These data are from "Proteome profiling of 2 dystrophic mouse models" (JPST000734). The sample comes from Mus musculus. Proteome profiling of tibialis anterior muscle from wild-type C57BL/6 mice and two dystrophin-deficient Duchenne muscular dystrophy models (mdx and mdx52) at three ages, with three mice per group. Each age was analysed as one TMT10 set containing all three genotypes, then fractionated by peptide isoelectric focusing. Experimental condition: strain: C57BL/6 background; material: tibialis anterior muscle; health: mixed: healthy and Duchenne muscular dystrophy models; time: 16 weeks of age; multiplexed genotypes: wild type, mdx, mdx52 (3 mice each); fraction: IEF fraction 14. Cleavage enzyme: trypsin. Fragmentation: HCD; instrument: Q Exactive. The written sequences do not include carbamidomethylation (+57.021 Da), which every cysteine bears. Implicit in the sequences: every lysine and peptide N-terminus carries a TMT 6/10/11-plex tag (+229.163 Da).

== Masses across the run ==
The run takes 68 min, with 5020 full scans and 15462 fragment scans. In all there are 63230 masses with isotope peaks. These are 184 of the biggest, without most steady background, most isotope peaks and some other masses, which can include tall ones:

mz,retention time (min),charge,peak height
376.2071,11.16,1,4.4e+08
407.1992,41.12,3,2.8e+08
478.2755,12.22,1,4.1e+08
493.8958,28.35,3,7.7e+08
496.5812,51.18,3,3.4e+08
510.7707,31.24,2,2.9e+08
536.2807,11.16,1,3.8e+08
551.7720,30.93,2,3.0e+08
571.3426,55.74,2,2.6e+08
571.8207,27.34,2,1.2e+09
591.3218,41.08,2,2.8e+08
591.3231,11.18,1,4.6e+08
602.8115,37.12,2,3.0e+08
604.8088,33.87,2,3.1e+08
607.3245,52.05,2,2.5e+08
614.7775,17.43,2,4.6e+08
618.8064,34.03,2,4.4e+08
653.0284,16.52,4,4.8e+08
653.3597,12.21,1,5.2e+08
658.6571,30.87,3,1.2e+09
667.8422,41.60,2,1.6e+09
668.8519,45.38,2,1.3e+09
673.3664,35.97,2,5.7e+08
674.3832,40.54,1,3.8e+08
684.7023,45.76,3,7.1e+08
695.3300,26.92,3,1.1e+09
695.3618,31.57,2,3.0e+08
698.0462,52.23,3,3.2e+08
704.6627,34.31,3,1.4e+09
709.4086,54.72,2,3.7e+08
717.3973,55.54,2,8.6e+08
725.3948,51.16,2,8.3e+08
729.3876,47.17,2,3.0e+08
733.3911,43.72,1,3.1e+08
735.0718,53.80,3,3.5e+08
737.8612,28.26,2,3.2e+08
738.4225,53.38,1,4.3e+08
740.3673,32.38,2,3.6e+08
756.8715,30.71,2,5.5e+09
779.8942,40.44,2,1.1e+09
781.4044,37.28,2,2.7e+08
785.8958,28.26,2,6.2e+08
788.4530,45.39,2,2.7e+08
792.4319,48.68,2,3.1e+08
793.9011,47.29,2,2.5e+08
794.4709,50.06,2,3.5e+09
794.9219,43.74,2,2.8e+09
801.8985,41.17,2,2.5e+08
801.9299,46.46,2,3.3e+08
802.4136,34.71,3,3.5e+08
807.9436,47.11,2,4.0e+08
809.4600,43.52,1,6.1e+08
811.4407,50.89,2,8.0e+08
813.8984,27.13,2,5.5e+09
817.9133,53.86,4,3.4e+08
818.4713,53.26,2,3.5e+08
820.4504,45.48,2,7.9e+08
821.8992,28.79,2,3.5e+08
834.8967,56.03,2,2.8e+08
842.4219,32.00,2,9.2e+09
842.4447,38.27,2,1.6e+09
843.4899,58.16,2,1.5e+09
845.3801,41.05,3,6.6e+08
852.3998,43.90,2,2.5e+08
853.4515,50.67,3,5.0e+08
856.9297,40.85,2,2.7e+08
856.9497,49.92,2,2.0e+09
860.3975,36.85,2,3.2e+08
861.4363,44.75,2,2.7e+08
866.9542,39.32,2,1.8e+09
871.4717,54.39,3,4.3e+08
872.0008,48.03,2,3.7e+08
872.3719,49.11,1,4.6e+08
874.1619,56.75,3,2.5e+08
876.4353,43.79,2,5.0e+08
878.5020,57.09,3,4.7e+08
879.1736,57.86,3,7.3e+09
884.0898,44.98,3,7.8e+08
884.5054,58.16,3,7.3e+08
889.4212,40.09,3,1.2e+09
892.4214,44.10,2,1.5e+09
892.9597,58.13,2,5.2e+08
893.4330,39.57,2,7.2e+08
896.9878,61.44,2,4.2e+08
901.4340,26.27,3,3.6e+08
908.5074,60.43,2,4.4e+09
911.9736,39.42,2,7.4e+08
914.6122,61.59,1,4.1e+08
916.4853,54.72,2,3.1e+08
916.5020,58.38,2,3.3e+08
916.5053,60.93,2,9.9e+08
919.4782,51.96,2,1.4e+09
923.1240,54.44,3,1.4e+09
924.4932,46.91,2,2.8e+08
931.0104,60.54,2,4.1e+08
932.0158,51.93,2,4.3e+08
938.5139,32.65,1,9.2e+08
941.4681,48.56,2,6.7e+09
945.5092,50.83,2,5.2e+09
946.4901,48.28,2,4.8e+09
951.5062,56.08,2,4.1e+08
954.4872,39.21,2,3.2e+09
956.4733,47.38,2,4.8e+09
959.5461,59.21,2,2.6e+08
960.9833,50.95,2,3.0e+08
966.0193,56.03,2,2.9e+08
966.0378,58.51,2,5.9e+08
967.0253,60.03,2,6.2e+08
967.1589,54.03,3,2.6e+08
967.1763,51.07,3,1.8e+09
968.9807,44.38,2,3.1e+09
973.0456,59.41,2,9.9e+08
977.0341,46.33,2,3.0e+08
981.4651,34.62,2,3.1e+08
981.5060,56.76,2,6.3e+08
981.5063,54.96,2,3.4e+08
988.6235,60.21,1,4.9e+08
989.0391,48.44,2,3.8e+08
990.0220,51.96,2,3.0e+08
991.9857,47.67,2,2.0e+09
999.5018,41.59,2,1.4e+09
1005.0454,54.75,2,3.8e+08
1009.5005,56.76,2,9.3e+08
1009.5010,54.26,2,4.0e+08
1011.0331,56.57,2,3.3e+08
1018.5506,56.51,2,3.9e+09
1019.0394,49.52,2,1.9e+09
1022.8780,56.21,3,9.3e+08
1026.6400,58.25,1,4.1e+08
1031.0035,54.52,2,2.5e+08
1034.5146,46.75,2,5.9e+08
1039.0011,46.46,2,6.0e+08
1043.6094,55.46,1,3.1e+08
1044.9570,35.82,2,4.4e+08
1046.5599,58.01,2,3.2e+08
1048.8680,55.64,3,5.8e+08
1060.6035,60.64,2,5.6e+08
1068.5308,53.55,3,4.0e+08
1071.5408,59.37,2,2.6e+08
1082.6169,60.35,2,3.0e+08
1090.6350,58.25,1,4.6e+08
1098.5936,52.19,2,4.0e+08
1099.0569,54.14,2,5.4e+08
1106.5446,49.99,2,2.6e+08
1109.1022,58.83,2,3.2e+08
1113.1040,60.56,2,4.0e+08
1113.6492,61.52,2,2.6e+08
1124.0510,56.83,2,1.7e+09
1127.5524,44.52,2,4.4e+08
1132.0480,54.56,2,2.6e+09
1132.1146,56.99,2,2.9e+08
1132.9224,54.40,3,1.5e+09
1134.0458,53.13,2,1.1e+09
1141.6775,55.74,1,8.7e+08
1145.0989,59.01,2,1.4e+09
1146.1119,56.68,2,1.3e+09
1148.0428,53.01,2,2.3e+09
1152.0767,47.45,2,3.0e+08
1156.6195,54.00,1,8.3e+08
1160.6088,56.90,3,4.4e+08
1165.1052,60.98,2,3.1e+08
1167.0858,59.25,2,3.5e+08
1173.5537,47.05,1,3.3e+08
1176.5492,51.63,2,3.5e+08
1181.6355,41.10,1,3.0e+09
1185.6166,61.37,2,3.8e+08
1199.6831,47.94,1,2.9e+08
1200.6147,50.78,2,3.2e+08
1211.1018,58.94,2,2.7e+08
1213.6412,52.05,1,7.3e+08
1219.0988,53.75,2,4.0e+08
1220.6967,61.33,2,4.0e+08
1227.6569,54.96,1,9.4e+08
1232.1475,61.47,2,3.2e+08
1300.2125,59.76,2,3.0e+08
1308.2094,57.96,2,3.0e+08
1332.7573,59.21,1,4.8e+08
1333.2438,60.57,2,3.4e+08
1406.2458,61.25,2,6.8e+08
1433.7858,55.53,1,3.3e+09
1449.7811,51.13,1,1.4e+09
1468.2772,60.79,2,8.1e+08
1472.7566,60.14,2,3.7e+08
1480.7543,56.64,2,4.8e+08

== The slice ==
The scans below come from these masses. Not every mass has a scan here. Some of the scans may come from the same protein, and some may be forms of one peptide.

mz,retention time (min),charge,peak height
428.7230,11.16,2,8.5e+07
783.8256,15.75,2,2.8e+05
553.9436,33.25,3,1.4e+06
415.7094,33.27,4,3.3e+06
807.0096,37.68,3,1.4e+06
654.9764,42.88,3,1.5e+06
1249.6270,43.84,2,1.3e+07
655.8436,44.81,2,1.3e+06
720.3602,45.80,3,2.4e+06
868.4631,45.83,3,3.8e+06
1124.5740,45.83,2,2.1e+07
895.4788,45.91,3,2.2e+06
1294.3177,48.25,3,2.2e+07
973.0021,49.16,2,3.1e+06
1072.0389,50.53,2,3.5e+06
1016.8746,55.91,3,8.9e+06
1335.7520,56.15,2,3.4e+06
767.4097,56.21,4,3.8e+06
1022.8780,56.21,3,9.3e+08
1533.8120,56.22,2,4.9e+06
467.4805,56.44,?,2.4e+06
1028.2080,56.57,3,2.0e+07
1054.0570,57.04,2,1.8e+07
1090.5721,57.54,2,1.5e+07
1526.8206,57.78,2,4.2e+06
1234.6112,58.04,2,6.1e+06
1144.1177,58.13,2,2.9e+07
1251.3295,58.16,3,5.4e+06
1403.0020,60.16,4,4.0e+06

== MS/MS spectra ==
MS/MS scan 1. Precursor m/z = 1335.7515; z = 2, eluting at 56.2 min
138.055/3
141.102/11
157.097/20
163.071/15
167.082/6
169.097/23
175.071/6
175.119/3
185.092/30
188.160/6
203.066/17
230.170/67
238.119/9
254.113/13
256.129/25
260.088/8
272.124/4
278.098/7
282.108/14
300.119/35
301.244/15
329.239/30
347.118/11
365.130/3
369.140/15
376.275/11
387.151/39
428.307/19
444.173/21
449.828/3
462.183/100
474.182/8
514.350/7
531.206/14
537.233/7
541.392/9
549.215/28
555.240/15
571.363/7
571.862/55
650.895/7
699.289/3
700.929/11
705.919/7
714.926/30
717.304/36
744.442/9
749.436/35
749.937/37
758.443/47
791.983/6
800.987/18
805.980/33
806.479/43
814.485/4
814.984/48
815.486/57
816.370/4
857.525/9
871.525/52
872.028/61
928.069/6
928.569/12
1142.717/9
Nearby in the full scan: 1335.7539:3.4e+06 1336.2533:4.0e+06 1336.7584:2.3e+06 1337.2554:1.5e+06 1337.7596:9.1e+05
Annotation: y2+ +SG (163.071); y3+ +D (278.098); y4+ +S (365.130); y5+ +P (462.183); y6+ +S (549.215); y8+ +PA (717.304); y9+ +V (816.370); b1+ +V (329.239); b2+ +V (428.307); b3+ +I (541.392); b6+ +KED (1142.717); b11++ (814.984); b12++ +I (871.525); b13++ +I (928.069); y3-H2O+ (260.088); y4-H2O+ (347.118); y5-H2O+ (444.173); y6-H2O+ (531.206); y8-H2O+ (699.289); b11-H2O++ (805.980); a1+ (301.244); PAS-H2O internal (238.119); SPS-H2O internal (254.113); PAS internal (256.129); SPS internal (272.124); PSD-H2O internal (282.108); PSD internal (300.119); SPSD internal (387.151); PASPSD internal (555.240); whole tag (230.170); b11-H2O++ iso1 (806.479); b11++ iso1 (815.486); b12++ iso1 (872.028); b13++ iso1 (928.569)
Top hit: VVIKEDGTQSLIIVPASPSDSG - 99%

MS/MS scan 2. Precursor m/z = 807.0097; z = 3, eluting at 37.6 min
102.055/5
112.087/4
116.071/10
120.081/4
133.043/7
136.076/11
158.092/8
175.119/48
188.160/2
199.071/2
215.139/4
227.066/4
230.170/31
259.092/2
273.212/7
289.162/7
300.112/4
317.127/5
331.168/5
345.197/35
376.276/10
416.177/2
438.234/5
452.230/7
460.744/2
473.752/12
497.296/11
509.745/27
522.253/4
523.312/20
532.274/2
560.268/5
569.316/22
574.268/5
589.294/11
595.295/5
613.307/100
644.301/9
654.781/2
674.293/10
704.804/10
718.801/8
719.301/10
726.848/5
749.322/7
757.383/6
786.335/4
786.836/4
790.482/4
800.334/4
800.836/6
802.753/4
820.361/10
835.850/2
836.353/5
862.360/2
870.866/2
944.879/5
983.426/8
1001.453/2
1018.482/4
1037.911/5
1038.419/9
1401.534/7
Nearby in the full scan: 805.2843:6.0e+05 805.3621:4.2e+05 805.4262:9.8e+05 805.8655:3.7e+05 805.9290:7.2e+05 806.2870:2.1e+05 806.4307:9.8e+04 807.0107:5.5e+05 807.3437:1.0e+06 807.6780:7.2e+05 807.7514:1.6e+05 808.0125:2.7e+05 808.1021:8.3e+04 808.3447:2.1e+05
Annotation: y1+ +R (175.119); y4+ +VE[Methyl]D (532.274); y5+ +G (589.294); y6+ +C (749.322); y7+ +A (820.361); y8+ +Y (983.426); y11+ +ECE (1401.534); y16++ (1037.911); b1+ +D (345.197); b3++ +CR (331.168); b5++ +LE (452.230); b6+ +D (1018.482); b6++ (509.745); b7++ +E (574.268); b9++ +CE (718.801); b10++ +Y (800.334); b11++ +A (835.850); y1-NH3+ (158.092); y3-NH3+ (416.177); b3-NH3+ (644.301); b4-NH3+ (757.383); b6-NH3+ (1001.453); CGV internal (317.127); immonium E (102.055); immonium R-NH3 (112.087); immonium C(cam) (133.043); immonium Y (136.076); whole tag (230.170); b9++ iso1 (719.301); b10++ iso1 (800.836); y16++ iso1 (1038.419)
Top hit: DCRLEDECEYACGVE[Methyl]DR - 75%; alternatively DCRLEDECEYACGVED[Methyl]R - 15%
The fragments leave the site open.

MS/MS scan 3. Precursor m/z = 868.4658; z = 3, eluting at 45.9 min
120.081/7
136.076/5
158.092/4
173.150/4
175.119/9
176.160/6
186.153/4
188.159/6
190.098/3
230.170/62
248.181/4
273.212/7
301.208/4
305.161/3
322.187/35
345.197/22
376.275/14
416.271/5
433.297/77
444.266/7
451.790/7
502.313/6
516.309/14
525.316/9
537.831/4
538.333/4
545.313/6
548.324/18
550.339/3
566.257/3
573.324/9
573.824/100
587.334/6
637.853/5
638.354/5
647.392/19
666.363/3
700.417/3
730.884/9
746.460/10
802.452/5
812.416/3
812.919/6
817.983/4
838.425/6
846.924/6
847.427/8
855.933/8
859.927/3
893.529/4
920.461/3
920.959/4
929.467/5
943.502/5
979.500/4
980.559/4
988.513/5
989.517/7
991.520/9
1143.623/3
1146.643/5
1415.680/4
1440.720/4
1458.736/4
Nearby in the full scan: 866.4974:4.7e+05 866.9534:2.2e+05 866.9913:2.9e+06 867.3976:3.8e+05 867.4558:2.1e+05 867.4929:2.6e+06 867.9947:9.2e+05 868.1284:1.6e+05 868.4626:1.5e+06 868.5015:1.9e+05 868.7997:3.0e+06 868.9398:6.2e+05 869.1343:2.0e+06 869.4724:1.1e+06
Annotation: y1+ +K (376.275); y2+ +G (433.297); y3+ +D (548.324); y4+ +V (647.392); y5+ +V (746.460); y6+ +F (893.529); y7+ +S (980.559); y8+ +Y (1143.623); b1+ +D (345.197); b2+ +V (444.266); b3+ +T (545.313); b4++ +K (451.790); b5++ +E (516.309); b6+ +D (1146.643); b6++ (573.824); b7++ +Q (637.853); b8++ +G (666.363); b9++ +E (730.884); b10++ +Y (812.416); b11++ +S (855.933); b12++ +F (929.467); y11-NH3+ (1440.720); b11-H2O++ (846.924); b11-NH3++ (847.427); b12-H2O++ (920.461); b12-NH3++ (920.959); a2+ (416.271); immonium F (120.081); immonium Y (136.076); whole tag (230.170); b7++ iso1 (638.354); b10++ iso1 (812.919)
Top hit: DVTKEDQGEYSFVVDGK - 99%
Probable co-eluting peptide: AGTQIENIDEDFR, 2+, precursor 868.94. Ions: y1+ (175.119); y2+ (322.187); y4+ (566.257); b4+ (587.334); b5+ (700.417); b7+ (943.502); b11+ (1415.680)

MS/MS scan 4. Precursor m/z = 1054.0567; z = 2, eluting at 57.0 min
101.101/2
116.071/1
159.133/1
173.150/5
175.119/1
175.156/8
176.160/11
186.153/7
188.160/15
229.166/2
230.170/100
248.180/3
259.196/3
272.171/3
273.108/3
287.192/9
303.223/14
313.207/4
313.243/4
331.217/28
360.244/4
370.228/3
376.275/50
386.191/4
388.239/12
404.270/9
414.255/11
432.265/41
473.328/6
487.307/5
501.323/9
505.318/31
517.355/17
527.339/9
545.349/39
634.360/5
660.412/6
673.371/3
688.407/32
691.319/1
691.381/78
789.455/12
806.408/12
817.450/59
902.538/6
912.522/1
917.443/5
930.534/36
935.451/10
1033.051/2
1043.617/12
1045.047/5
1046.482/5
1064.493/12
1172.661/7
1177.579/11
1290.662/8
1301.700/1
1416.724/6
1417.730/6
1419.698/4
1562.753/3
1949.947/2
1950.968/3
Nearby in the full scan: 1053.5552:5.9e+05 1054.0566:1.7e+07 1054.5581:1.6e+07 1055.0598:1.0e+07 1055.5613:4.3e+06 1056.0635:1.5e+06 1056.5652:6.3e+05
Annotation: y1+ +K (376.275); y2+ +E (505.318); y3+ +E (634.360); y4+ +G (691.381); y5+ +D (806.408); y6+ +E (935.451); y7+ +E (1064.493); y8+ +L (1177.579); y9+ +L (1290.662); y10+ +E (1419.698); y11+ +E[Methyl] (1562.753); b1+ +T (331.217); b2+ +T (432.265); b3+ +L (545.349); b4+ +E[Methyl] (688.407); b5+ +E (817.450); b6+ +L (930.534); b7+ +L (1043.617); b8+ +E (1172.661); b9+ +E (1301.700); b10+ +D (1416.724); y2-H2O+ (487.307); y4-H2O+ (673.371); y6-H2O+ (917.443); y7-H2O+ (1046.482); b2-H2O+ (414.255); b3-H2O+ (527.339); b6-H2O+ (912.522); a1+ (303.223); a2+ (404.270); a3+ (517.355); a4+ (660.412); a5+ (789.455); a6+ (902.538); precursor-H2O++ (1045.047); E[Methyl]E internal (273.108); LE[Methyl]E internal (386.191); whole tag (230.170); b10+ iso1 (1417.730)
Top hit: TTLE[Methyl]ELLEEDGEEK - 90%

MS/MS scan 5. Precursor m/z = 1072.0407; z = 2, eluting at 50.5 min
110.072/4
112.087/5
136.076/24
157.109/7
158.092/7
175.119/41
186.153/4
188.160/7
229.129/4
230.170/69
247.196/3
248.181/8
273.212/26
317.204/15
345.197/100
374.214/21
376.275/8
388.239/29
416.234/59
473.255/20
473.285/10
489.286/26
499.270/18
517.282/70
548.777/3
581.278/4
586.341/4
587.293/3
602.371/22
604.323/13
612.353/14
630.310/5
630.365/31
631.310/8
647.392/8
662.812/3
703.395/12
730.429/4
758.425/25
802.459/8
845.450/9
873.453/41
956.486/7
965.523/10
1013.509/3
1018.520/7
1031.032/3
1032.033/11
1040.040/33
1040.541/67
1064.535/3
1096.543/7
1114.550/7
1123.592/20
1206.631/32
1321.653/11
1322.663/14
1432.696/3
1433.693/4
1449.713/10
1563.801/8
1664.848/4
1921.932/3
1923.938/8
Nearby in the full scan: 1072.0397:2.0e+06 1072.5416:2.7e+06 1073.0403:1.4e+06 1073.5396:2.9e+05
Annotation: y1+ +R (175.119); y4+ +GAA (374.214); y5+ +V (473.285); y6+ +M (604.323); y7+ +V (703.395); y8+ +V (802.459); y9+ +Y (965.523); y11+ +GT (1123.592); b1+ +D (345.197); b2+ +A (416.234); b3+ +T (517.282); b4+ +L (630.365); b5+ +Q (758.425); b6+ +D (873.453); y1-H2O+ (157.109); y1-NH3+ (158.092); y2-NH3+ (229.129); y6-NH3+ (587.293); y12-CH4SO+ (1206.631); y13-CH4SO+ (1321.653); y14-CH4SO+ (1449.713); b3-H2O+ (499.270); b4-H2O+ (612.353); b7-CH4SO+ (956.486); b8-CH4SO+ (1013.509); b9-CH4SO+ (1114.550); a1+ (317.204); a2+ (388.239); a3+ (489.286); a4+ (602.371); a5+ (730.429); a6+ (845.450); precursor-CH4SO++ (1040.040); immonium R-NH3 (112.087); immonium Y (136.076); whole tag (230.170); precursor-CH4SO++ iso1 (1040.541); y13-CH4SO+ iso1 (1322.663)
Top hit: DATLQDM[Oxidation]GTYVVMVGAAR - 99%

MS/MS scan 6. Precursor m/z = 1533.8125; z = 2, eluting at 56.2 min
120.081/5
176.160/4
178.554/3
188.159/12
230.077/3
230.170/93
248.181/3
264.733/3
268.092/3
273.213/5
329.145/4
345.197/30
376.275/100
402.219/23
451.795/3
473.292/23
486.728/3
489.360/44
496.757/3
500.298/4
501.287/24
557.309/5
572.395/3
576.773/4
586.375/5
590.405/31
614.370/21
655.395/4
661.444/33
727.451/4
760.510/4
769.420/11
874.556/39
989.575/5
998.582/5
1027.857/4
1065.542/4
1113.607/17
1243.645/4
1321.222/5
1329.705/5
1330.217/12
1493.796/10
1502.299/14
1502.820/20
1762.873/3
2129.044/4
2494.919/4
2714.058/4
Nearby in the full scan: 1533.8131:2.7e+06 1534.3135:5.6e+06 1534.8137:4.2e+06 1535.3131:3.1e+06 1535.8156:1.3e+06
Annotation: y1+ +K (376.275); y2+ +L (489.360); y3+ +T (590.405); y4+ +A (661.444); y5+ +V (760.510); y6+ +N (874.556); y7+ +D (989.575); b1+ +D (345.197); b2+ +G (402.219); b3+ +V (501.287); b4+ +L (614.370); b5+ +L (727.451); b7+ +RD (998.582); b8+ +D (1113.607); y3-H2O+ (572.395); a3+ (473.292); a4+ (586.375); DN internal (230.077); VDN internal (329.145); immonium F (120.081); whole tag (230.170)
Top hit: DGVLLRDDENLQM[Oxidation]SFVDNVATLK - 99%

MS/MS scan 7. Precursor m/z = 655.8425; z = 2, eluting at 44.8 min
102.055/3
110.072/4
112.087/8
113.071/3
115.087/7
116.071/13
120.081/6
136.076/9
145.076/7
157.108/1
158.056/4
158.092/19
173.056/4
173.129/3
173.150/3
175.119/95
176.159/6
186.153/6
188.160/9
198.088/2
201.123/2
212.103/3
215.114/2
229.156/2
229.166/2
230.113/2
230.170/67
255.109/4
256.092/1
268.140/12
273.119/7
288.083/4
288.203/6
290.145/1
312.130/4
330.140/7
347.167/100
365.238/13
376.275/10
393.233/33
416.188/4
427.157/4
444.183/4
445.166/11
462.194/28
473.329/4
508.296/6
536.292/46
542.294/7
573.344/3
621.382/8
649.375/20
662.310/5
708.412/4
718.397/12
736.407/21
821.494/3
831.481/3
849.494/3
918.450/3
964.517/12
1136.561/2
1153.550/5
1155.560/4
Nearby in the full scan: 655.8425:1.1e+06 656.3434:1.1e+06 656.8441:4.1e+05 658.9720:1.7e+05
Annotation: y1+ +R (175.119); y2+ +D (290.145); y3+ +G (347.167); y4+ +D (462.194); y6+ +SI (662.310); y8+ +E[Methyl]I (918.450); b1+ +Y (393.233); b2+ +E[Methyl] (536.292); b3+ +I (649.375); b4+ +S (736.407); b5+ +I (849.494); b6+ +D (964.517); b8+ +GD (1136.561); y1-H2O+ (157.108); y1-NH3+ (158.092); y2-NH3+ (273.119); y3-NH3+ (330.140); y4-H2O+ (444.183); y4-NH3+ (445.166); b4-H2O+ (718.397); b5-H2O+ (831.481); a1+ (365.238); a2+ (508.296); a3+ (621.382); a4+ (708.412); a5+ (821.494); DG internal (173.056); IS-CO internal (173.129); IS internal (201.123); DGD internal (288.083); immonium R-NH3 (112.087); immonium Y (136.076); whole tag (230.170)
Top hit: YE[Methyl]ISIDGDR - 90%

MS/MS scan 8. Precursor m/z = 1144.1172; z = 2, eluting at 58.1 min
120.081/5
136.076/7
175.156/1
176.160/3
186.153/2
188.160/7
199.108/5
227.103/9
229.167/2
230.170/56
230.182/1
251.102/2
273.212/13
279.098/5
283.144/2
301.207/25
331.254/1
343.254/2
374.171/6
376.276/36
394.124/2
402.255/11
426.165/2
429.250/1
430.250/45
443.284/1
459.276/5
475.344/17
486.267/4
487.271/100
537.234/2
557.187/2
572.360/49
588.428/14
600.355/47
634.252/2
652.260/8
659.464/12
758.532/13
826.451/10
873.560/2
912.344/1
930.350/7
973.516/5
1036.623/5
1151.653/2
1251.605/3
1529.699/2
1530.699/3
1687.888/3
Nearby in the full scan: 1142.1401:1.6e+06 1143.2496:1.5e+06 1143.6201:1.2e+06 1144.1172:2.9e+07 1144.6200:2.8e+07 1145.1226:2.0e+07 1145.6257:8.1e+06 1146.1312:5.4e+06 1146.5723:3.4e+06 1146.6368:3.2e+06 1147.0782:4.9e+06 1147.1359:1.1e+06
Annotation: y1+ +K (376.276); y2+ +V (475.344); y3+ +L (588.428); y4+ +A (659.464); y5+ +V (758.532); y6+ +D (873.560); y7+ +Y (1036.623); y8+ +D (1151.653); y12+ (1687.888); b1+ +A (301.207); b2+ +E (430.250); b3+ +G (487.271); b4+ +I (600.355); b6+ +PE (826.451); b7+ +F (973.516); b9+ +YD (1251.605); b11+ +YD (1529.699); a1+ (273.212); a2+ (402.255); a3+ (459.276); a4+ (572.360); PE-CO internal (199.108); PE internal (227.103); YD-CO internal (251.102); YD internal (279.098); PEF internal (374.171); DYD internal (394.124); FYD internal (426.165); PEFY internal (537.234); YDYD internal (557.187); PEFYD internal (652.260); immonium F (120.081); immonium Y (136.076); whole tag (230.170); b11+ iso1 (1530.699)
Top hit: AEGIPEFYDYDVALVK - 99%

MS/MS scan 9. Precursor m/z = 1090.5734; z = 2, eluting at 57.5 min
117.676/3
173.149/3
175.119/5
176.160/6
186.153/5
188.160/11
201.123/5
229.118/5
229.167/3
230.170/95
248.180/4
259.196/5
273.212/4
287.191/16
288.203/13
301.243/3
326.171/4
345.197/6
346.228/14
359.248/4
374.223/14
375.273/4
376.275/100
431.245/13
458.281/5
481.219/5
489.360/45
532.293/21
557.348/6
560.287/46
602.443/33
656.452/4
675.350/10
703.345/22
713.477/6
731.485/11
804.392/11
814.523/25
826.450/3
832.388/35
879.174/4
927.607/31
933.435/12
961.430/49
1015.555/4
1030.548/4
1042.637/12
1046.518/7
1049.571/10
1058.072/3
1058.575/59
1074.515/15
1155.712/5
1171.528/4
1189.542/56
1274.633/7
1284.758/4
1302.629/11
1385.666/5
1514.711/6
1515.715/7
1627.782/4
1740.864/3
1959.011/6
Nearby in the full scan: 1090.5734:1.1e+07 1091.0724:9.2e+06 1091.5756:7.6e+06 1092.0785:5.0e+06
Annotation: y1+ +K (376.275); y2+ +L (489.360); y3+ +L (602.443); y4+ +E (731.485); b1+ +G (287.191); b2+ +S (374.223); b3+ +G (431.245); b4+ +E (560.287); b5+ +E[Methyl] (703.345); b6+ +E (832.388); b7+ +E (961.430); b8+ +I (1074.515); b9+ +D (1189.542); b10+ +I (1302.629); y1-NH3+ (359.248); y4-H2O+ (713.477); y5-CH4SO+ (814.523); y6-CH4SO+ (927.607); y7-CH4SO+ (1042.637); y8-CH4SO+ (1155.712); y9-CH4SO+ (1284.758); b9-H2O+ (1171.528); b11-CH4SO+ (1385.666); b12-CH4SO+ (1514.711); b13-CH4SO+ (1627.782); b14-CH4SO+ (1740.864); a1+ (259.196); a2+ (346.228); a4+ (532.293); a5+ (675.350); a6+ (804.392); a7+ (933.435); a8+ (1046.518); a10+ (1274.633); precursor-CH4SO++ (1058.575); ID-CO internal (201.123); ID internal (229.118); whole tag (230.170); b12-CH4SO+ iso1 (1515.715)
Top hit: GSGEE[Methyl]EEIDIM[Oxidation]ELLK - 90%

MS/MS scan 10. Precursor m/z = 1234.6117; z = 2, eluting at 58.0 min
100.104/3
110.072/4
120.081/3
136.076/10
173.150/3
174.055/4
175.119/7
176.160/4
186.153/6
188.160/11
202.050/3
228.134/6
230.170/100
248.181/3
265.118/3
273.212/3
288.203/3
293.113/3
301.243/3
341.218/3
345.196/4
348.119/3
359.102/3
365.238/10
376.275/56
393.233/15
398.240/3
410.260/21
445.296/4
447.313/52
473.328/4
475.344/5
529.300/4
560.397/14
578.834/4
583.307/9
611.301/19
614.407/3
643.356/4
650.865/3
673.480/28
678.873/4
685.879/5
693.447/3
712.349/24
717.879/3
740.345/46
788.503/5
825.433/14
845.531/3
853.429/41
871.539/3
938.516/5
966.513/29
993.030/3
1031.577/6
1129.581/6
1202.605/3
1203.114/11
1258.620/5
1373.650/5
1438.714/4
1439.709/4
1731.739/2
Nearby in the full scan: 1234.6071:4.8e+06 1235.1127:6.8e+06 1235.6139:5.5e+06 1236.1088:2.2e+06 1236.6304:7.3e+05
Annotation: y1+ +K (376.275); y2+ +A (447.313); y3+ +I (560.397); y4+ +L (673.480); y5+ +D (788.503); b1+ +Y (393.233); b2+ +W[Dioxidation] (611.301); b3+ +E (740.345); b4+ +L (853.429); b5+ +I (966.513); b6+ +Y (1129.581); b7+ +E (1258.620); b8+ +D (1373.650); y6-CH4SO+ (871.539); y7-CH4SO+ (1031.577); y10-CH4SO+ (1438.714); b11-CH4SO+ (1731.739); a1+ (365.238); a2+ (583.307); a3+ (712.349); a4+ (825.433); a5+ (938.516); precursor-CH4SO++ (1202.605); YE-CO internal (265.118); YE internal (293.113); W[Dioxidation]E internal (348.119); immonium Y (136.076); whole tag (230.170); y10-CH4SO+ iso1 (1439.709)
Top hit: YW[Dioxidation]ELIYEDCM[Oxidation]DLIAK - 90%

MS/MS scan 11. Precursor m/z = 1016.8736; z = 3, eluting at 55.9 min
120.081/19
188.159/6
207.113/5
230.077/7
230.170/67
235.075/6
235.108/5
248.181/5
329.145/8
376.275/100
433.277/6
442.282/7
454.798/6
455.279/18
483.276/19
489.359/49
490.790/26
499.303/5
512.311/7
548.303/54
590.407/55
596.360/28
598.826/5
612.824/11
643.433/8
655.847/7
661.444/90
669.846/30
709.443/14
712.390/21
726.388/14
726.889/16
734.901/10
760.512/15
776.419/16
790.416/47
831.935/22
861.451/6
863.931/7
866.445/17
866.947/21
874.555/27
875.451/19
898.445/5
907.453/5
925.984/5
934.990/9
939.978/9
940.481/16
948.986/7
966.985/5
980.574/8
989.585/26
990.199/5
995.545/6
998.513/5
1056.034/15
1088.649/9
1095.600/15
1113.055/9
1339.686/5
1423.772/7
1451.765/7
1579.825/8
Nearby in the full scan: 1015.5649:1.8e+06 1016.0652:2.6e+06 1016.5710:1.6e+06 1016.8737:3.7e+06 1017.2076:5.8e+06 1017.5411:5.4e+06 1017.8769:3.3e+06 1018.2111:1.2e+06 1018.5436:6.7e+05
Against scan 6, the neutral mass is about 18.01 Da lighter. Recurring here: that scan's y1+, y2+, y3+, y4+, y5+, y6+ and y7+. Shifted by that mass: that scan's b3+ to 483.276, b4+ to 596.360, b5+ to 709.443, b7+ to 980.574, b8+ to 1095.600.
Annotation: y1+ +K (376.275); y2+ +L (489.359); y3+ +T (590.407); y4+ +A (661.444); y5+ +V (760.512); y6+ +N (874.555); y7+ +D (989.585); y8+ +V (1088.649); b3+ +D[Dehydrated]GV (483.276); b4+ +L (596.360); b5+ +L (709.443); b6++ +R (433.277); b7+ +D (980.574); b7++ (490.790); b8+ +D (1095.600); b8++ (548.303); b9++ +E (612.824); b10++ +N (669.846); b11+ +L (1451.765); b11++ (726.388); b12+ +Q (1579.825); b12++ (790.416); b13++ +M[Oxidation] (863.931); b14++ +S (907.453); y4-H2O+ (643.433); y11-NH3++ (726.889); b14-H2O++ (898.445); a3+ (455.279); a11+ (1423.772); precursor-CH4SO+++ (995.545); SF-CO internal (207.113); DN internal (230.077); M[Oxidation]S internal (235.075); SF internal (235.108); VDN internal (329.145); immonium F (120.081); whole tag (230.170)
Top hit: D[Dehydrated]GVLLRDDENLQM[Oxidation]SFVDNVATLK - 85%

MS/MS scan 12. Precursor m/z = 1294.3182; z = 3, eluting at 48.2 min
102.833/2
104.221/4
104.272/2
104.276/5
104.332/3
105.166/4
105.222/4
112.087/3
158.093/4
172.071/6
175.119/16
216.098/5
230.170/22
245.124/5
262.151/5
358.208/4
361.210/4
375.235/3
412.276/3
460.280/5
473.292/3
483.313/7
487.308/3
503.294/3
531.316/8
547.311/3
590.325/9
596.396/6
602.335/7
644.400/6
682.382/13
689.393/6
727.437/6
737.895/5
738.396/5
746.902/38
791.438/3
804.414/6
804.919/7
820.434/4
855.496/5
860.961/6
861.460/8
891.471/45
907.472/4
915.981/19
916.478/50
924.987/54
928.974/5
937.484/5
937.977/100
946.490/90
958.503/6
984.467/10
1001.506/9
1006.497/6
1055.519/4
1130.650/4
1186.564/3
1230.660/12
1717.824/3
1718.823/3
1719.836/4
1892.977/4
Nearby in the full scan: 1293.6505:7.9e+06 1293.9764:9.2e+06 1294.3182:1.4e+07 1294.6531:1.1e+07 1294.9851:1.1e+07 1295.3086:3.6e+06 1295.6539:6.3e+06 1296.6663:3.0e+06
Annotation: y1+ +R (175.119); y3+ +TV (375.235); b8+ (916.478); y1-NH3+ (158.093); y3-NH3+ (358.208); immonium R-NH3 (112.087); whole tag (230.170)
Top hit: ATNGSGQATSTAELLVTAETAPPN[Deamidated]FSQRLQSM[Oxidation]TVR - 20%; alternatively ATNGSGQATSTAELLVTAETAPPNFSQ[Deamidated]RLQSM[Oxidation]TVR - 10%; alternatively ATN[Deamidated]GSGQATSTAELLVTAETAPPNFSQRLQSM[Oxidation]TVR - 10%; alternatively ATNGSGQATSTAELLVTAETAPPNFSQRLQ[Deamidated]SM[Oxidation]TVR - 10%

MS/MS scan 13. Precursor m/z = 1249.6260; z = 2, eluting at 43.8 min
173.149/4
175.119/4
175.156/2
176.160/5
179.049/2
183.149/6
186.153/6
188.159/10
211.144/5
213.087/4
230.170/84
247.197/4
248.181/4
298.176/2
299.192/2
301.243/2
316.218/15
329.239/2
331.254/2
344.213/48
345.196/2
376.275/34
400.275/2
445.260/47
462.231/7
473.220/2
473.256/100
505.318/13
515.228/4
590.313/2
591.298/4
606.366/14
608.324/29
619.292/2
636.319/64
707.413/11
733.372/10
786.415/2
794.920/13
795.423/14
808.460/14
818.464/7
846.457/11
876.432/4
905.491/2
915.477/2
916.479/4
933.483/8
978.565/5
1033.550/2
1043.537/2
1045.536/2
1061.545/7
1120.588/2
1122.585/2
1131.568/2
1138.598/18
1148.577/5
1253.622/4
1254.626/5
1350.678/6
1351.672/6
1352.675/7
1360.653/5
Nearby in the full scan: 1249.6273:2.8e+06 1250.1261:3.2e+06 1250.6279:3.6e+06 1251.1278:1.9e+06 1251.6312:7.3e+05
Annotation: y1+ +K (376.275); y2+ +E (505.318); y3+ +T (606.366); y4+ +T (707.413); y5+ +T (808.460); y7+ +GI (978.565); y8+ +C (1138.598); y9+ +N[Deamidated] (1253.622); y10+ +P (1350.678); b1+ +N (344.213); b2+ +E (473.256); b3+ +Y (636.319); b4+ +P (733.372); b5+ +L (846.457); b6+ +S (933.483); b7+ +Q (1061.545); b8+ +S (1148.577); b10+ +PN[Deamidated] (1360.653); y8-H2O+ (1120.588); b3-NH3+ (619.292); b6-H2O+ (915.477); b7-H2O+ (1043.537); a1+ (316.218); a2+ (445.260); a3+ (608.324); a5+ (818.464); a6+ (905.491); a7+ (1033.550); PL-CO internal (183.149); PL internal (211.144); PN[Deamidated] internal (213.087); PLS internal (298.176); whole tag (230.170); y9+ iso1 (1254.626); y10+ iso1 (1351.672); y10+ iso2 (1352.675)
Top hit: NEYPLSQSPN[Deamidated]CGITTTEK - 99%

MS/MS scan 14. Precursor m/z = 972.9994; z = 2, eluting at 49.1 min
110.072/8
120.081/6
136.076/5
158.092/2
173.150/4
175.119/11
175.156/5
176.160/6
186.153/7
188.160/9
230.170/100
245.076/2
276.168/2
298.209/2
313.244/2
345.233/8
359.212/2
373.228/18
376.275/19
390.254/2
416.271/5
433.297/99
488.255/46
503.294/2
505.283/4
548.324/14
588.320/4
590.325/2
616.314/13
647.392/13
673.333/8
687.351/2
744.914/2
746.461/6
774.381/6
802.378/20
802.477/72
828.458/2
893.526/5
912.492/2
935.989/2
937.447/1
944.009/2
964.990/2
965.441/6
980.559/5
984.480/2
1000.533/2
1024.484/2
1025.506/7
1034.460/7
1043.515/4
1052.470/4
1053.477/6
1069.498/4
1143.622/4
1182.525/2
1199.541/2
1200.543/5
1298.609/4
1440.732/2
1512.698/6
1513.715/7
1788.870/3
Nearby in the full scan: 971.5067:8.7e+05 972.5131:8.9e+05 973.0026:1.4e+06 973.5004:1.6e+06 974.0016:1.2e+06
Compared with scan 3, the neutral mass is about 658.39 Da lighter. The peaks in common include scan 3's y1+, y2+, y3+, y4+, y5+, y6+, y7+ and y8+. Moved by the same mass: that scan's b6+ to 488.255 (b2+ here).
Annotation: y1+ +K (376.275); y2+ +G (433.297); y3+ +D (548.324); y4+ +V (647.392); y5+ +V (746.461); y6+ +F (893.526); y7+ +S (980.559); y8+ +Y (1143.622); b1+ +E[Methyl] (373.228); b2+ +D (488.255); b3+ +Q (616.314); b4+ +G (673.333); b5+ +E (802.378); b6+ +Y (965.441); b7+ +S (1052.470); b8+ +F (1199.541); b9+ +V (1298.609); b11+ +VD (1512.698); y2-NH3+ (416.271); y11-NH3+ (1440.732); b7-H2O+ (1034.460); a1+ (345.233); a3+ (588.320); a5+ (774.381); a6+ (937.447); a7+ (1024.484); immonium F (120.081); immonium Y (136.076); whole tag (230.170)
Top hit: E[Methyl]DQGEYSFVVDGK - 85%

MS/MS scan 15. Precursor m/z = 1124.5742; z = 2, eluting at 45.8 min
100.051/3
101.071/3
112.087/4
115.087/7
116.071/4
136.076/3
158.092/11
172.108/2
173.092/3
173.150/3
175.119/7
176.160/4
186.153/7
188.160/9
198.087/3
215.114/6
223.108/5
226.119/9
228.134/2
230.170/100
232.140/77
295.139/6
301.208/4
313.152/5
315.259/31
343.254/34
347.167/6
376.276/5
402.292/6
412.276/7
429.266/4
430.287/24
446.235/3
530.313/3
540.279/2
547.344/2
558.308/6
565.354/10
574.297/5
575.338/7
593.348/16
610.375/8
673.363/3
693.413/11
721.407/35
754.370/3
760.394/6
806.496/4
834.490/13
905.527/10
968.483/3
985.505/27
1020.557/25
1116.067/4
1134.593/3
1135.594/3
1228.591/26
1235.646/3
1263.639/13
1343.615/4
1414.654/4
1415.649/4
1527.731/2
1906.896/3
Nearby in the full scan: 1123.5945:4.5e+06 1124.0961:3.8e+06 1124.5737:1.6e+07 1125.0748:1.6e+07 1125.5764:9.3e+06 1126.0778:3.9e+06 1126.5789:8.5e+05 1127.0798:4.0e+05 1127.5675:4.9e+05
Annotation: y1+ +R (175.119); y2+ +G (232.140); y3+ +D (347.167); y4+ +V (446.235); y5+ +Q (574.297); y6+ +V (673.363); y7+ +S (760.394); y9+ +PQ (985.505); y12+ +GGE (1228.591); y13+ +D (1343.615); y14+ +A (1414.654); y15+ +L (1527.731); b1+ +I (343.254); b2+ +S (430.287); b3+ +Y (593.348); b4+ +Q (721.407); b5+ +L (834.490); b6+ +A (905.527); b7+ +D (1020.557); b9+ +GG (1134.593); b10+ +E (1263.639); y1-NH3+ (158.092); y2-NH3+ (215.114); y9-NH3+ (968.483); b2-H2O+ (412.276); b3-H2O+ (575.338); a1+ (315.259); a2+ (402.292); a3+ (565.354); a4+ (693.413); a5+ (806.496); a10+ (1235.646); precursor-NH3++ (1116.067); PQ internal (226.119); VQ internal (228.134); PQS-H2O internal (295.139); PQS internal (313.152); PQSVQ internal (540.279); immonium Q (101.071); immonium R-NH3 (112.087); immonium Y (136.076); whole tag (230.170); b9+ iso1 (1135.594); y14+ iso1 (1415.649)
Top hit: ISYQLADGGEPQSVQVDGR - 99%

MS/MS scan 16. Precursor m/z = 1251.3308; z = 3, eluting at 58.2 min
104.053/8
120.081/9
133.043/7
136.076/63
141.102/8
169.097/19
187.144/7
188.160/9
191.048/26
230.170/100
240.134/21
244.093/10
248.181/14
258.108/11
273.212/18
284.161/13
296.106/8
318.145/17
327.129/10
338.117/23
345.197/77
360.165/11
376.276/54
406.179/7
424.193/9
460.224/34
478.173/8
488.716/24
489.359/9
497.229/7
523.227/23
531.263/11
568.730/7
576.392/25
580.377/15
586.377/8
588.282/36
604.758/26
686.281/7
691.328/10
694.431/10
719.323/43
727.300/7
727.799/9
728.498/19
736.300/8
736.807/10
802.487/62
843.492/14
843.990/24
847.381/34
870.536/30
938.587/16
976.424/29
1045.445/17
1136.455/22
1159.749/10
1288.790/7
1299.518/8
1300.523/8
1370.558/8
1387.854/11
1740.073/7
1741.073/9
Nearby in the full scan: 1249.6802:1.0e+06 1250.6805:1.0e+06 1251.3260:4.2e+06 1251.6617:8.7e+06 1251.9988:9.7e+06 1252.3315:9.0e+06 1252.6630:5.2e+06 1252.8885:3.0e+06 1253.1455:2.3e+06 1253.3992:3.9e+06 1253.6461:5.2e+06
Annotation: y1+ +K (376.276); y2+ +I (489.359); y3+ +S (576.392); y5+ +PE (802.487); y6+ +K (1159.749); y6++ (580.377); y7+ +E (1288.790); y8+ +V (1387.854); y8++ (694.431); y12+ (1740.073); y12++ (870.536); b1+ +N[Deamidated] (345.197); b2+ +D (460.224); b3+ +A (531.263); b4+ +G (588.282); b5+ +M (719.323); b6+ +Q (847.381); b7+ +E (976.424); b8+ +C (1136.455); b9+ +Y (1299.518); b10+ +A (1370.558); a5+ (691.328); PA-CO internal (141.102); PA internal (169.097); PAA internal (240.134); DAG internal (244.093); QE internal (258.108); VEK internal (586.377); immonium M (104.053); immonium C(cam) (133.043); immonium Y (136.076); whole tag (230.170); b9+ iso1 (1300.523); y12+ iso1 (1741.073)
Top hit: N[Deamidated]DAGMQECYATLSVLEPAAIVEKPESIK - 99%

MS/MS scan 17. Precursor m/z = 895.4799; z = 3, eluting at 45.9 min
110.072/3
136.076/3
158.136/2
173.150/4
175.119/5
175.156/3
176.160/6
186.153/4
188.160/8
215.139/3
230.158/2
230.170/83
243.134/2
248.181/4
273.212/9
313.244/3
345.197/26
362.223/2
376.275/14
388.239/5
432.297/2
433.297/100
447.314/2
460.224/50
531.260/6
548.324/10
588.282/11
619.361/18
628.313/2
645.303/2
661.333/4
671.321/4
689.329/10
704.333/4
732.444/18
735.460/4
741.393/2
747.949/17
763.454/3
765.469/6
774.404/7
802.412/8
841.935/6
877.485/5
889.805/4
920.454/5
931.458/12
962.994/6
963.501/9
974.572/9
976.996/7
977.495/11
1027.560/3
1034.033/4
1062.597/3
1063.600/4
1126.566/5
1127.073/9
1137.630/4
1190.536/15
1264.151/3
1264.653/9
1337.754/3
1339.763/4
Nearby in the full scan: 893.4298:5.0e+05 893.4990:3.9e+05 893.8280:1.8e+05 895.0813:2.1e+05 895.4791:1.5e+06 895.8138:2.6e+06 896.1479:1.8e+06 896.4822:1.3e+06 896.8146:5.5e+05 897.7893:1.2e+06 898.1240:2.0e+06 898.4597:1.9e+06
Annotation: none
Top hit: none found

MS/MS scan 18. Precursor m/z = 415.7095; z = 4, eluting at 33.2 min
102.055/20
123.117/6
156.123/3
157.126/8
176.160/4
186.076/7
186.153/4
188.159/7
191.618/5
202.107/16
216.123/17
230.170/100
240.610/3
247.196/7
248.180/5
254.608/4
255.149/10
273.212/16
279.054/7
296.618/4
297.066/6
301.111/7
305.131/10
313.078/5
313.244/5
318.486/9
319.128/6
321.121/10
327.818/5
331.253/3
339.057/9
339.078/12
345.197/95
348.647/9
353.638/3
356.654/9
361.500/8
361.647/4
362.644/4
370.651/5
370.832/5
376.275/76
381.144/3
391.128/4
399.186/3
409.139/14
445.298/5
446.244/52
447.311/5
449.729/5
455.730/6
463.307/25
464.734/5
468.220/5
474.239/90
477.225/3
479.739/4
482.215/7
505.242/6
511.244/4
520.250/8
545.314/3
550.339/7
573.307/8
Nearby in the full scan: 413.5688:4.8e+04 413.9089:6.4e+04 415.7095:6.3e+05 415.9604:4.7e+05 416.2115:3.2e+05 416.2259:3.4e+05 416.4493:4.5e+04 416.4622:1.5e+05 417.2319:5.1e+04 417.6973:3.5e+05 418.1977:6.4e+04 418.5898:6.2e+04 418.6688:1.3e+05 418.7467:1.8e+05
Annotation: y1+ +K (376.275); y2+ +S (463.307); y3+ +S (550.339); y6++ +IQE[Cation:Ca] (479.739); b1+ +D (345.197); b2+ +E (474.239); b3+ +V (573.307); y2-H2O+ (445.298); a2+ (446.244); a3+ (545.314); IQE[Cation:Ca]-H2O internal (391.128); IQE[Cation:Ca] internal (409.139); immonium E (102.055); whole tag (230.170)
Top hit: DEVEIQESSK + a calcium ion in place of two protons (+37.947 Da) (site open) - 90%

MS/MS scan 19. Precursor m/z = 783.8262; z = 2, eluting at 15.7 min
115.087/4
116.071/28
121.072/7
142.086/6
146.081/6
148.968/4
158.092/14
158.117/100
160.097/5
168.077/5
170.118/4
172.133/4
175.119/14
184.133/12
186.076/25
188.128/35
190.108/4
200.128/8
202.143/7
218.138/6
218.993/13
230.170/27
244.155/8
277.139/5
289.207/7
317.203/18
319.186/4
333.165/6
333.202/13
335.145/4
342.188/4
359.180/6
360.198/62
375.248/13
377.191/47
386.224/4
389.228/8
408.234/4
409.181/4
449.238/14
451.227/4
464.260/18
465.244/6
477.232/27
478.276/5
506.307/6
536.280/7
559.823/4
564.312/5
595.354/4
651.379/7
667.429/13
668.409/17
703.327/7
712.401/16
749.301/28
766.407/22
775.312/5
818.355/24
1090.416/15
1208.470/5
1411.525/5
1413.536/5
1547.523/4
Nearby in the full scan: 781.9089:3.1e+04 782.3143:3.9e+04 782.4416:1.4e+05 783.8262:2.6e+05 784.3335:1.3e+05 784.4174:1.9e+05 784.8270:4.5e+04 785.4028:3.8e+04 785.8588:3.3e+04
Annotation: y1+ +R (175.119); y3+ +QG (360.198); y6+ +CND (749.301); y9+ +PED (1090.416); b1+ +S (317.203); b2+ +C (477.232); b4+ +PE (703.327); b5+ +D (818.355); y1-NH3+ (158.092); y3-H2O+ (342.188); a1+ (289.207); a2+ (449.238); precursor-NH3++ (775.312); whole tag (230.170)
Top hit: SCPEDCNDQGR - 98%

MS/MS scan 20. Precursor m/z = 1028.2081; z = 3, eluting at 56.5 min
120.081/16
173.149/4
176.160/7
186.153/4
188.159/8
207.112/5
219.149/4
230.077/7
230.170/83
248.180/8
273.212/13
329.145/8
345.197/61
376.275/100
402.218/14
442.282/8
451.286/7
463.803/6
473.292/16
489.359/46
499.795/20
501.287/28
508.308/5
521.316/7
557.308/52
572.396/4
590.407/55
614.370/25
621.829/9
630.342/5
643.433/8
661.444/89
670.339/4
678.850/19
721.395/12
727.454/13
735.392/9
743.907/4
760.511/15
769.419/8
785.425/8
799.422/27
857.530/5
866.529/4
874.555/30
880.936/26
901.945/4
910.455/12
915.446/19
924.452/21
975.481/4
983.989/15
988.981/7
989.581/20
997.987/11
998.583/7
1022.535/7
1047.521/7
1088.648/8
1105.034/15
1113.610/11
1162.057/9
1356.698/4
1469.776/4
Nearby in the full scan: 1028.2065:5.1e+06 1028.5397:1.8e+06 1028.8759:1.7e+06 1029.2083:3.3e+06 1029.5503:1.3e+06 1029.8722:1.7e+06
Compared with scan 6, this peptide measures about 15.99 Da heavier. Recurring here: scan 6's b8+, y1+, y2+, y3+, y4+, y5+, y6+ and y7+.
Annotation: y1+ +K (376.275); y2+ +L (489.359); y3+ +T (590.407); y4+ +A (661.444); y5+ +V (760.511); y6+ +N (874.555); y7+ +D (989.581); y8+ +V (1088.648); b1+ +D (345.197); b2+ +G (402.218); b3+ +V (501.287); b4+ +L (614.370); b5+ +L (727.454); b6++ +R (442.282); b7+ +D (998.583); b7++ (499.795); b8+ +D (1113.610); b8++ (557.308); b9++ +E (621.829); b10+ +N (1356.698); b10++ (678.850); b11+ +L (1469.776); b11++ (735.392); b12++ +Q (799.422); b13++ +M[Dioxidation] (880.936); b14++ +S (924.452); b15++ +F (997.987); b16++ +V (1047.521); b17++ +D (1105.034); b18++ +N (1162.057); y3-H2O+ (572.396); y4-H2O+ (643.433); y6-NH3+ (857.530); b6-NH3+ (866.529); b10-NH3++ (670.339); b14-H2O++ (915.446); b15-H2O++ (988.981); a3+ (473.292); precursor-NH3+++ (1022.535); DN internal (230.077); VDN internal (329.145); immonium F (120.081); whole tag (230.170)
Top hit: DGVLLRDDENLQM[Dioxidation]SFVDNVATLK - 90%

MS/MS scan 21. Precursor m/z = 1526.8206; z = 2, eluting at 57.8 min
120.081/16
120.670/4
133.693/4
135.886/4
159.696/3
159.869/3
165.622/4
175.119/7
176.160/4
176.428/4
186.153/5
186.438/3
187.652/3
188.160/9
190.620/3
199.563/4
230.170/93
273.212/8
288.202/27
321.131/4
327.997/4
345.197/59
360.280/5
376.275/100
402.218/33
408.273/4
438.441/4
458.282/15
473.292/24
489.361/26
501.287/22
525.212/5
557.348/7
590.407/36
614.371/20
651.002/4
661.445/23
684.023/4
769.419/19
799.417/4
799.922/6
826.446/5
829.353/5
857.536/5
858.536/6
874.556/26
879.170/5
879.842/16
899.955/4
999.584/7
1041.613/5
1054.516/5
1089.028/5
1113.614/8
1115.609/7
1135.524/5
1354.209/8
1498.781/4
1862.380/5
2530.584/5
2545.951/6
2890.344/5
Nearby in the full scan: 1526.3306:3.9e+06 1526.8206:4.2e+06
Annotation: y1+ +K (376.275); y2+ +L (489.361); y3+ +T (590.407); y4+ +A (661.445); y6+ +NV (874.556); b1+ +D (345.197); b2+ +G (402.218); b3+ +V (501.287); b4+ +L (614.371); b8+ (1113.614); b12++ (799.417); y6-NH3+ (857.536); a3+ (473.292); immonium F (120.081); whole tag (230.170); b12++ iso1 (799.922); y6-NH3+ iso1 (858.536)
Top hit: DGVLLRDDENLQMSFVDNVATLK with an M+2 precursor - 99%

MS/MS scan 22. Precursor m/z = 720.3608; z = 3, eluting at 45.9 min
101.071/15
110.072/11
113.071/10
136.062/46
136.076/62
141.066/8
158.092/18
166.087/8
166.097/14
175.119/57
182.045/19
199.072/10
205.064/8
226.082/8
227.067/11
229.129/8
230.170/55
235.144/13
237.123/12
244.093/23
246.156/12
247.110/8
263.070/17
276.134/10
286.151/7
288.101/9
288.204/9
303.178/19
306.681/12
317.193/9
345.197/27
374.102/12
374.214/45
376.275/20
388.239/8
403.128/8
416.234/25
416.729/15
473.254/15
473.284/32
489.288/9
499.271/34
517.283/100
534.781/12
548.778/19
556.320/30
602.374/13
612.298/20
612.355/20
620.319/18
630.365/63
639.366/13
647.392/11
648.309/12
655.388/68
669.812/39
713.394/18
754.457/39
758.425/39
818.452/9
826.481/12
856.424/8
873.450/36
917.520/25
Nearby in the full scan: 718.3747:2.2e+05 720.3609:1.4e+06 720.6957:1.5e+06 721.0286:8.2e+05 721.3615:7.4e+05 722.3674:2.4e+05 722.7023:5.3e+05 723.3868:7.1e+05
Relative to scan 5, the neutral mass is about 15.99 Da heavier. Shared peaks include that scan's b2+, b3+, b4+, b5+, b6+, y1+, y4+ and y5+. Shifted by that mass: scan 5's y6+ to 620.319, y8+ to 818.452.
Annotation: y1+ +R (175.119); y2+ +A (246.156); y3+ +A (317.193); y4+ +G (374.214); y5+ +V (473.284); y6+ +M[Oxidation] (620.319); y8+ +VV (818.452); b1+ +D (345.197); b2+ +A (416.234); b3+ +T (517.283); b4+ +L (630.365); b5+ +Q (758.425); b6+ +D (873.450); y1-NH3+ (158.092); y2-NH3+ (229.129); y6-CH4SO+ (556.320); y7-CH4SO+ (655.388); y8-CH4SO+ (754.457); y9-CH4SO+ (917.520); b3-H2O+ (499.271); b4-H2O+ (612.355); b6-NH3+ (856.424); a2+ (388.239); a3+ (489.288); a4+ (602.374); M[Oxidation]G internal (205.064); QD internal (244.093); VM[Oxidation] internal (247.110); DM[Oxidation] internal (263.070); immonium Q (101.071); immonium Y (136.076); whole tag (230.170)
Top hit: DATLQDM[Oxidation]GTYVVM[Oxidation]VGAAR - 99%

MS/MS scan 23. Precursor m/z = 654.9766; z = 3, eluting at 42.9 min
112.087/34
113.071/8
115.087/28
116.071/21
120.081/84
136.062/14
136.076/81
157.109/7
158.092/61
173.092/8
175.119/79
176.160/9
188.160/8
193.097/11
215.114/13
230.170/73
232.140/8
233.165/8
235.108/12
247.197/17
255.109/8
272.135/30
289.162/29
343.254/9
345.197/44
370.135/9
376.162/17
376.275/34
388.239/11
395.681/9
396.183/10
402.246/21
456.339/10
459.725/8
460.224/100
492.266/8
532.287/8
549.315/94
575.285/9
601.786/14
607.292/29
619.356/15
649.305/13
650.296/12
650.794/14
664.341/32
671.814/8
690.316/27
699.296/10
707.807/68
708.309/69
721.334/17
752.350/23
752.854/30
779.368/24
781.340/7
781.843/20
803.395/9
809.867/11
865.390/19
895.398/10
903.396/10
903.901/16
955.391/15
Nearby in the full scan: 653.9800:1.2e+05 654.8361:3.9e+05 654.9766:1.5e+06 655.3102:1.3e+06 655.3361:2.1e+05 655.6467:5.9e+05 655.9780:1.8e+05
Annotation: y1+ +R (175.119); y2+ +G (232.140); y3+ +G (289.162); y4+ +L (402.246); y5+ +F (549.315); y6+ +D (664.341); y7+ +D (779.368); y13++ (752.350); y14++ +D (809.867); b1+ +D (345.197); b2+ +D (460.224); b3+ +F (607.292); b4+ +N (721.334); b6+ +SG (865.390); b9++ +YRD (650.296); b10++ +D (707.807); b11++ +F (781.340); y1-H2O+ (157.109); y1-NH3+ (158.092); y2-NH3+ (215.114); y3-NH3+ (272.135); y5-NH3+ (532.287); y8-NH3++ (459.725); b10-NH3++ (699.296); precursor-NH3+++ (649.305); immonium R-NH3 (112.087); immonium F (120.081); immonium Y (136.076); whole tag (230.170); b9++ iso1 (650.794); b10++ iso1 (708.309); y13++ iso1 (752.854)
Top hit: DDFNSGYRDDFLGGR - 99%

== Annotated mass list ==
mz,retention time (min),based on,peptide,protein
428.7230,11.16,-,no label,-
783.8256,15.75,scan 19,SCPEDCNDQGR,Tnxb
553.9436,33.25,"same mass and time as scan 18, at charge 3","DEVEIQESSK, carrying a calcium ion in place of two protons (+37.947 Da) at an undetermined site",Ttn
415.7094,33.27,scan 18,"DEVEIQESSK plus a calcium ion in place of two protons (+37.947 Da), site not determined",Ttn
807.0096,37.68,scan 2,DCRLEDECEYACGVE[Methyl]DR (site uncertain),Ttn
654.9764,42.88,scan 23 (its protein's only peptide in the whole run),DDFNSGYRDDFLGGR,Eif4h (rests on one peptide)
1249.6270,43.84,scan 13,NEYPLSQSPN[Deamidated]CGITTTEK,Ttn
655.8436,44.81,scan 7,YE[Methyl]ISIDGDR,Ttn
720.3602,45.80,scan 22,DATLQDM[Oxidation]GTYVVM[Oxidation]VGAAR,Ttn
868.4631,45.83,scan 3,DVTKEDQGEYSFVVDGK,Ttn
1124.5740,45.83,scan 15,ISYQLADGGEPQSVQVDGR,Tnxb
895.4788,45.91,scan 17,no label,-
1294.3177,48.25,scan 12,ATNGSGQATSTAELLVTAETAPPN[Deamidated]FSQRLQSM[Oxidation]TVR (only a guess),"Ttn, if the peptide is right"
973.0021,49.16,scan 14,E[Methyl]DQGEYSFVVDGK,Ttn
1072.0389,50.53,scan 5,DATLQDM[Oxidation]GTYVVMVGAAR,Ttn
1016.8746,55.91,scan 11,D[Dehydrated]GVLLRDDENLQM[Oxidation]SFVDNVATLK,Ttn
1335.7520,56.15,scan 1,VVIKEDGTQSLIIVPASPSDSG,Ttn
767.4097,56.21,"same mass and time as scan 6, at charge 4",DGVLLRDDENLQM[Oxidation]SFVDNVATLK,Ttn
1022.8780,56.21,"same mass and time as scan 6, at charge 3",DGVLLRDDENLQM[Oxidation]SFVDNVATLK,Ttn
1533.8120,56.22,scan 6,DGVLLRDDENLQM[Oxidation]SFVDNVATLK,Ttn
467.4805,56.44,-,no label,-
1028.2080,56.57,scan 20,DGVLLRDDENLQM[Dioxidation]SFVDNVATLK,Ttn
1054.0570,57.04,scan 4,TTLE[Methyl]ELLEEDGEEK,Ttn
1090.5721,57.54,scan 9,GSGEE[Methyl]EEIDIM[Oxidation]ELLK,Ttn
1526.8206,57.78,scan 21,DGVLLRDDENLQMSFVDNVATLK with an M+2 precursor,Ttn
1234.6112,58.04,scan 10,YW[Dioxidation]ELIYEDCM[Oxidation]DLIAK,Cs
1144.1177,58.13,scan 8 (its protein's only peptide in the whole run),AEGIPEFYDYDVALVK,Cfb (rests on one peptide)
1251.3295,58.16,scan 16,N[Deamidated]DAGMQECYATLSVLEPAAIVEKPESIK,Ttn
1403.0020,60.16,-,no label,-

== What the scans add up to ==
- Scans 1, 2, 3, 4, 5, 6, 7, 9, 11, 13, 14, 16, 18, 20, 21 and 22: 12 peptides of Titin (Ttn, A2ASS6). These scans cover residues 1267-1280, 1511-1532, 2333-2349, 7099-7121, 7851-7868, 8230-8239, 8457-8484, 9458-9472, 9591-9599, 14401-14418 and 14672-14688 of its 35213 residues. Scan 12 may belong here too.
- Scans 15 and 19: 2 peptides of Tenascin XB (Tnxb, A0A5F8MPH8). These scans cover residues 173-183 and 3900-3918 of its 4356 residues.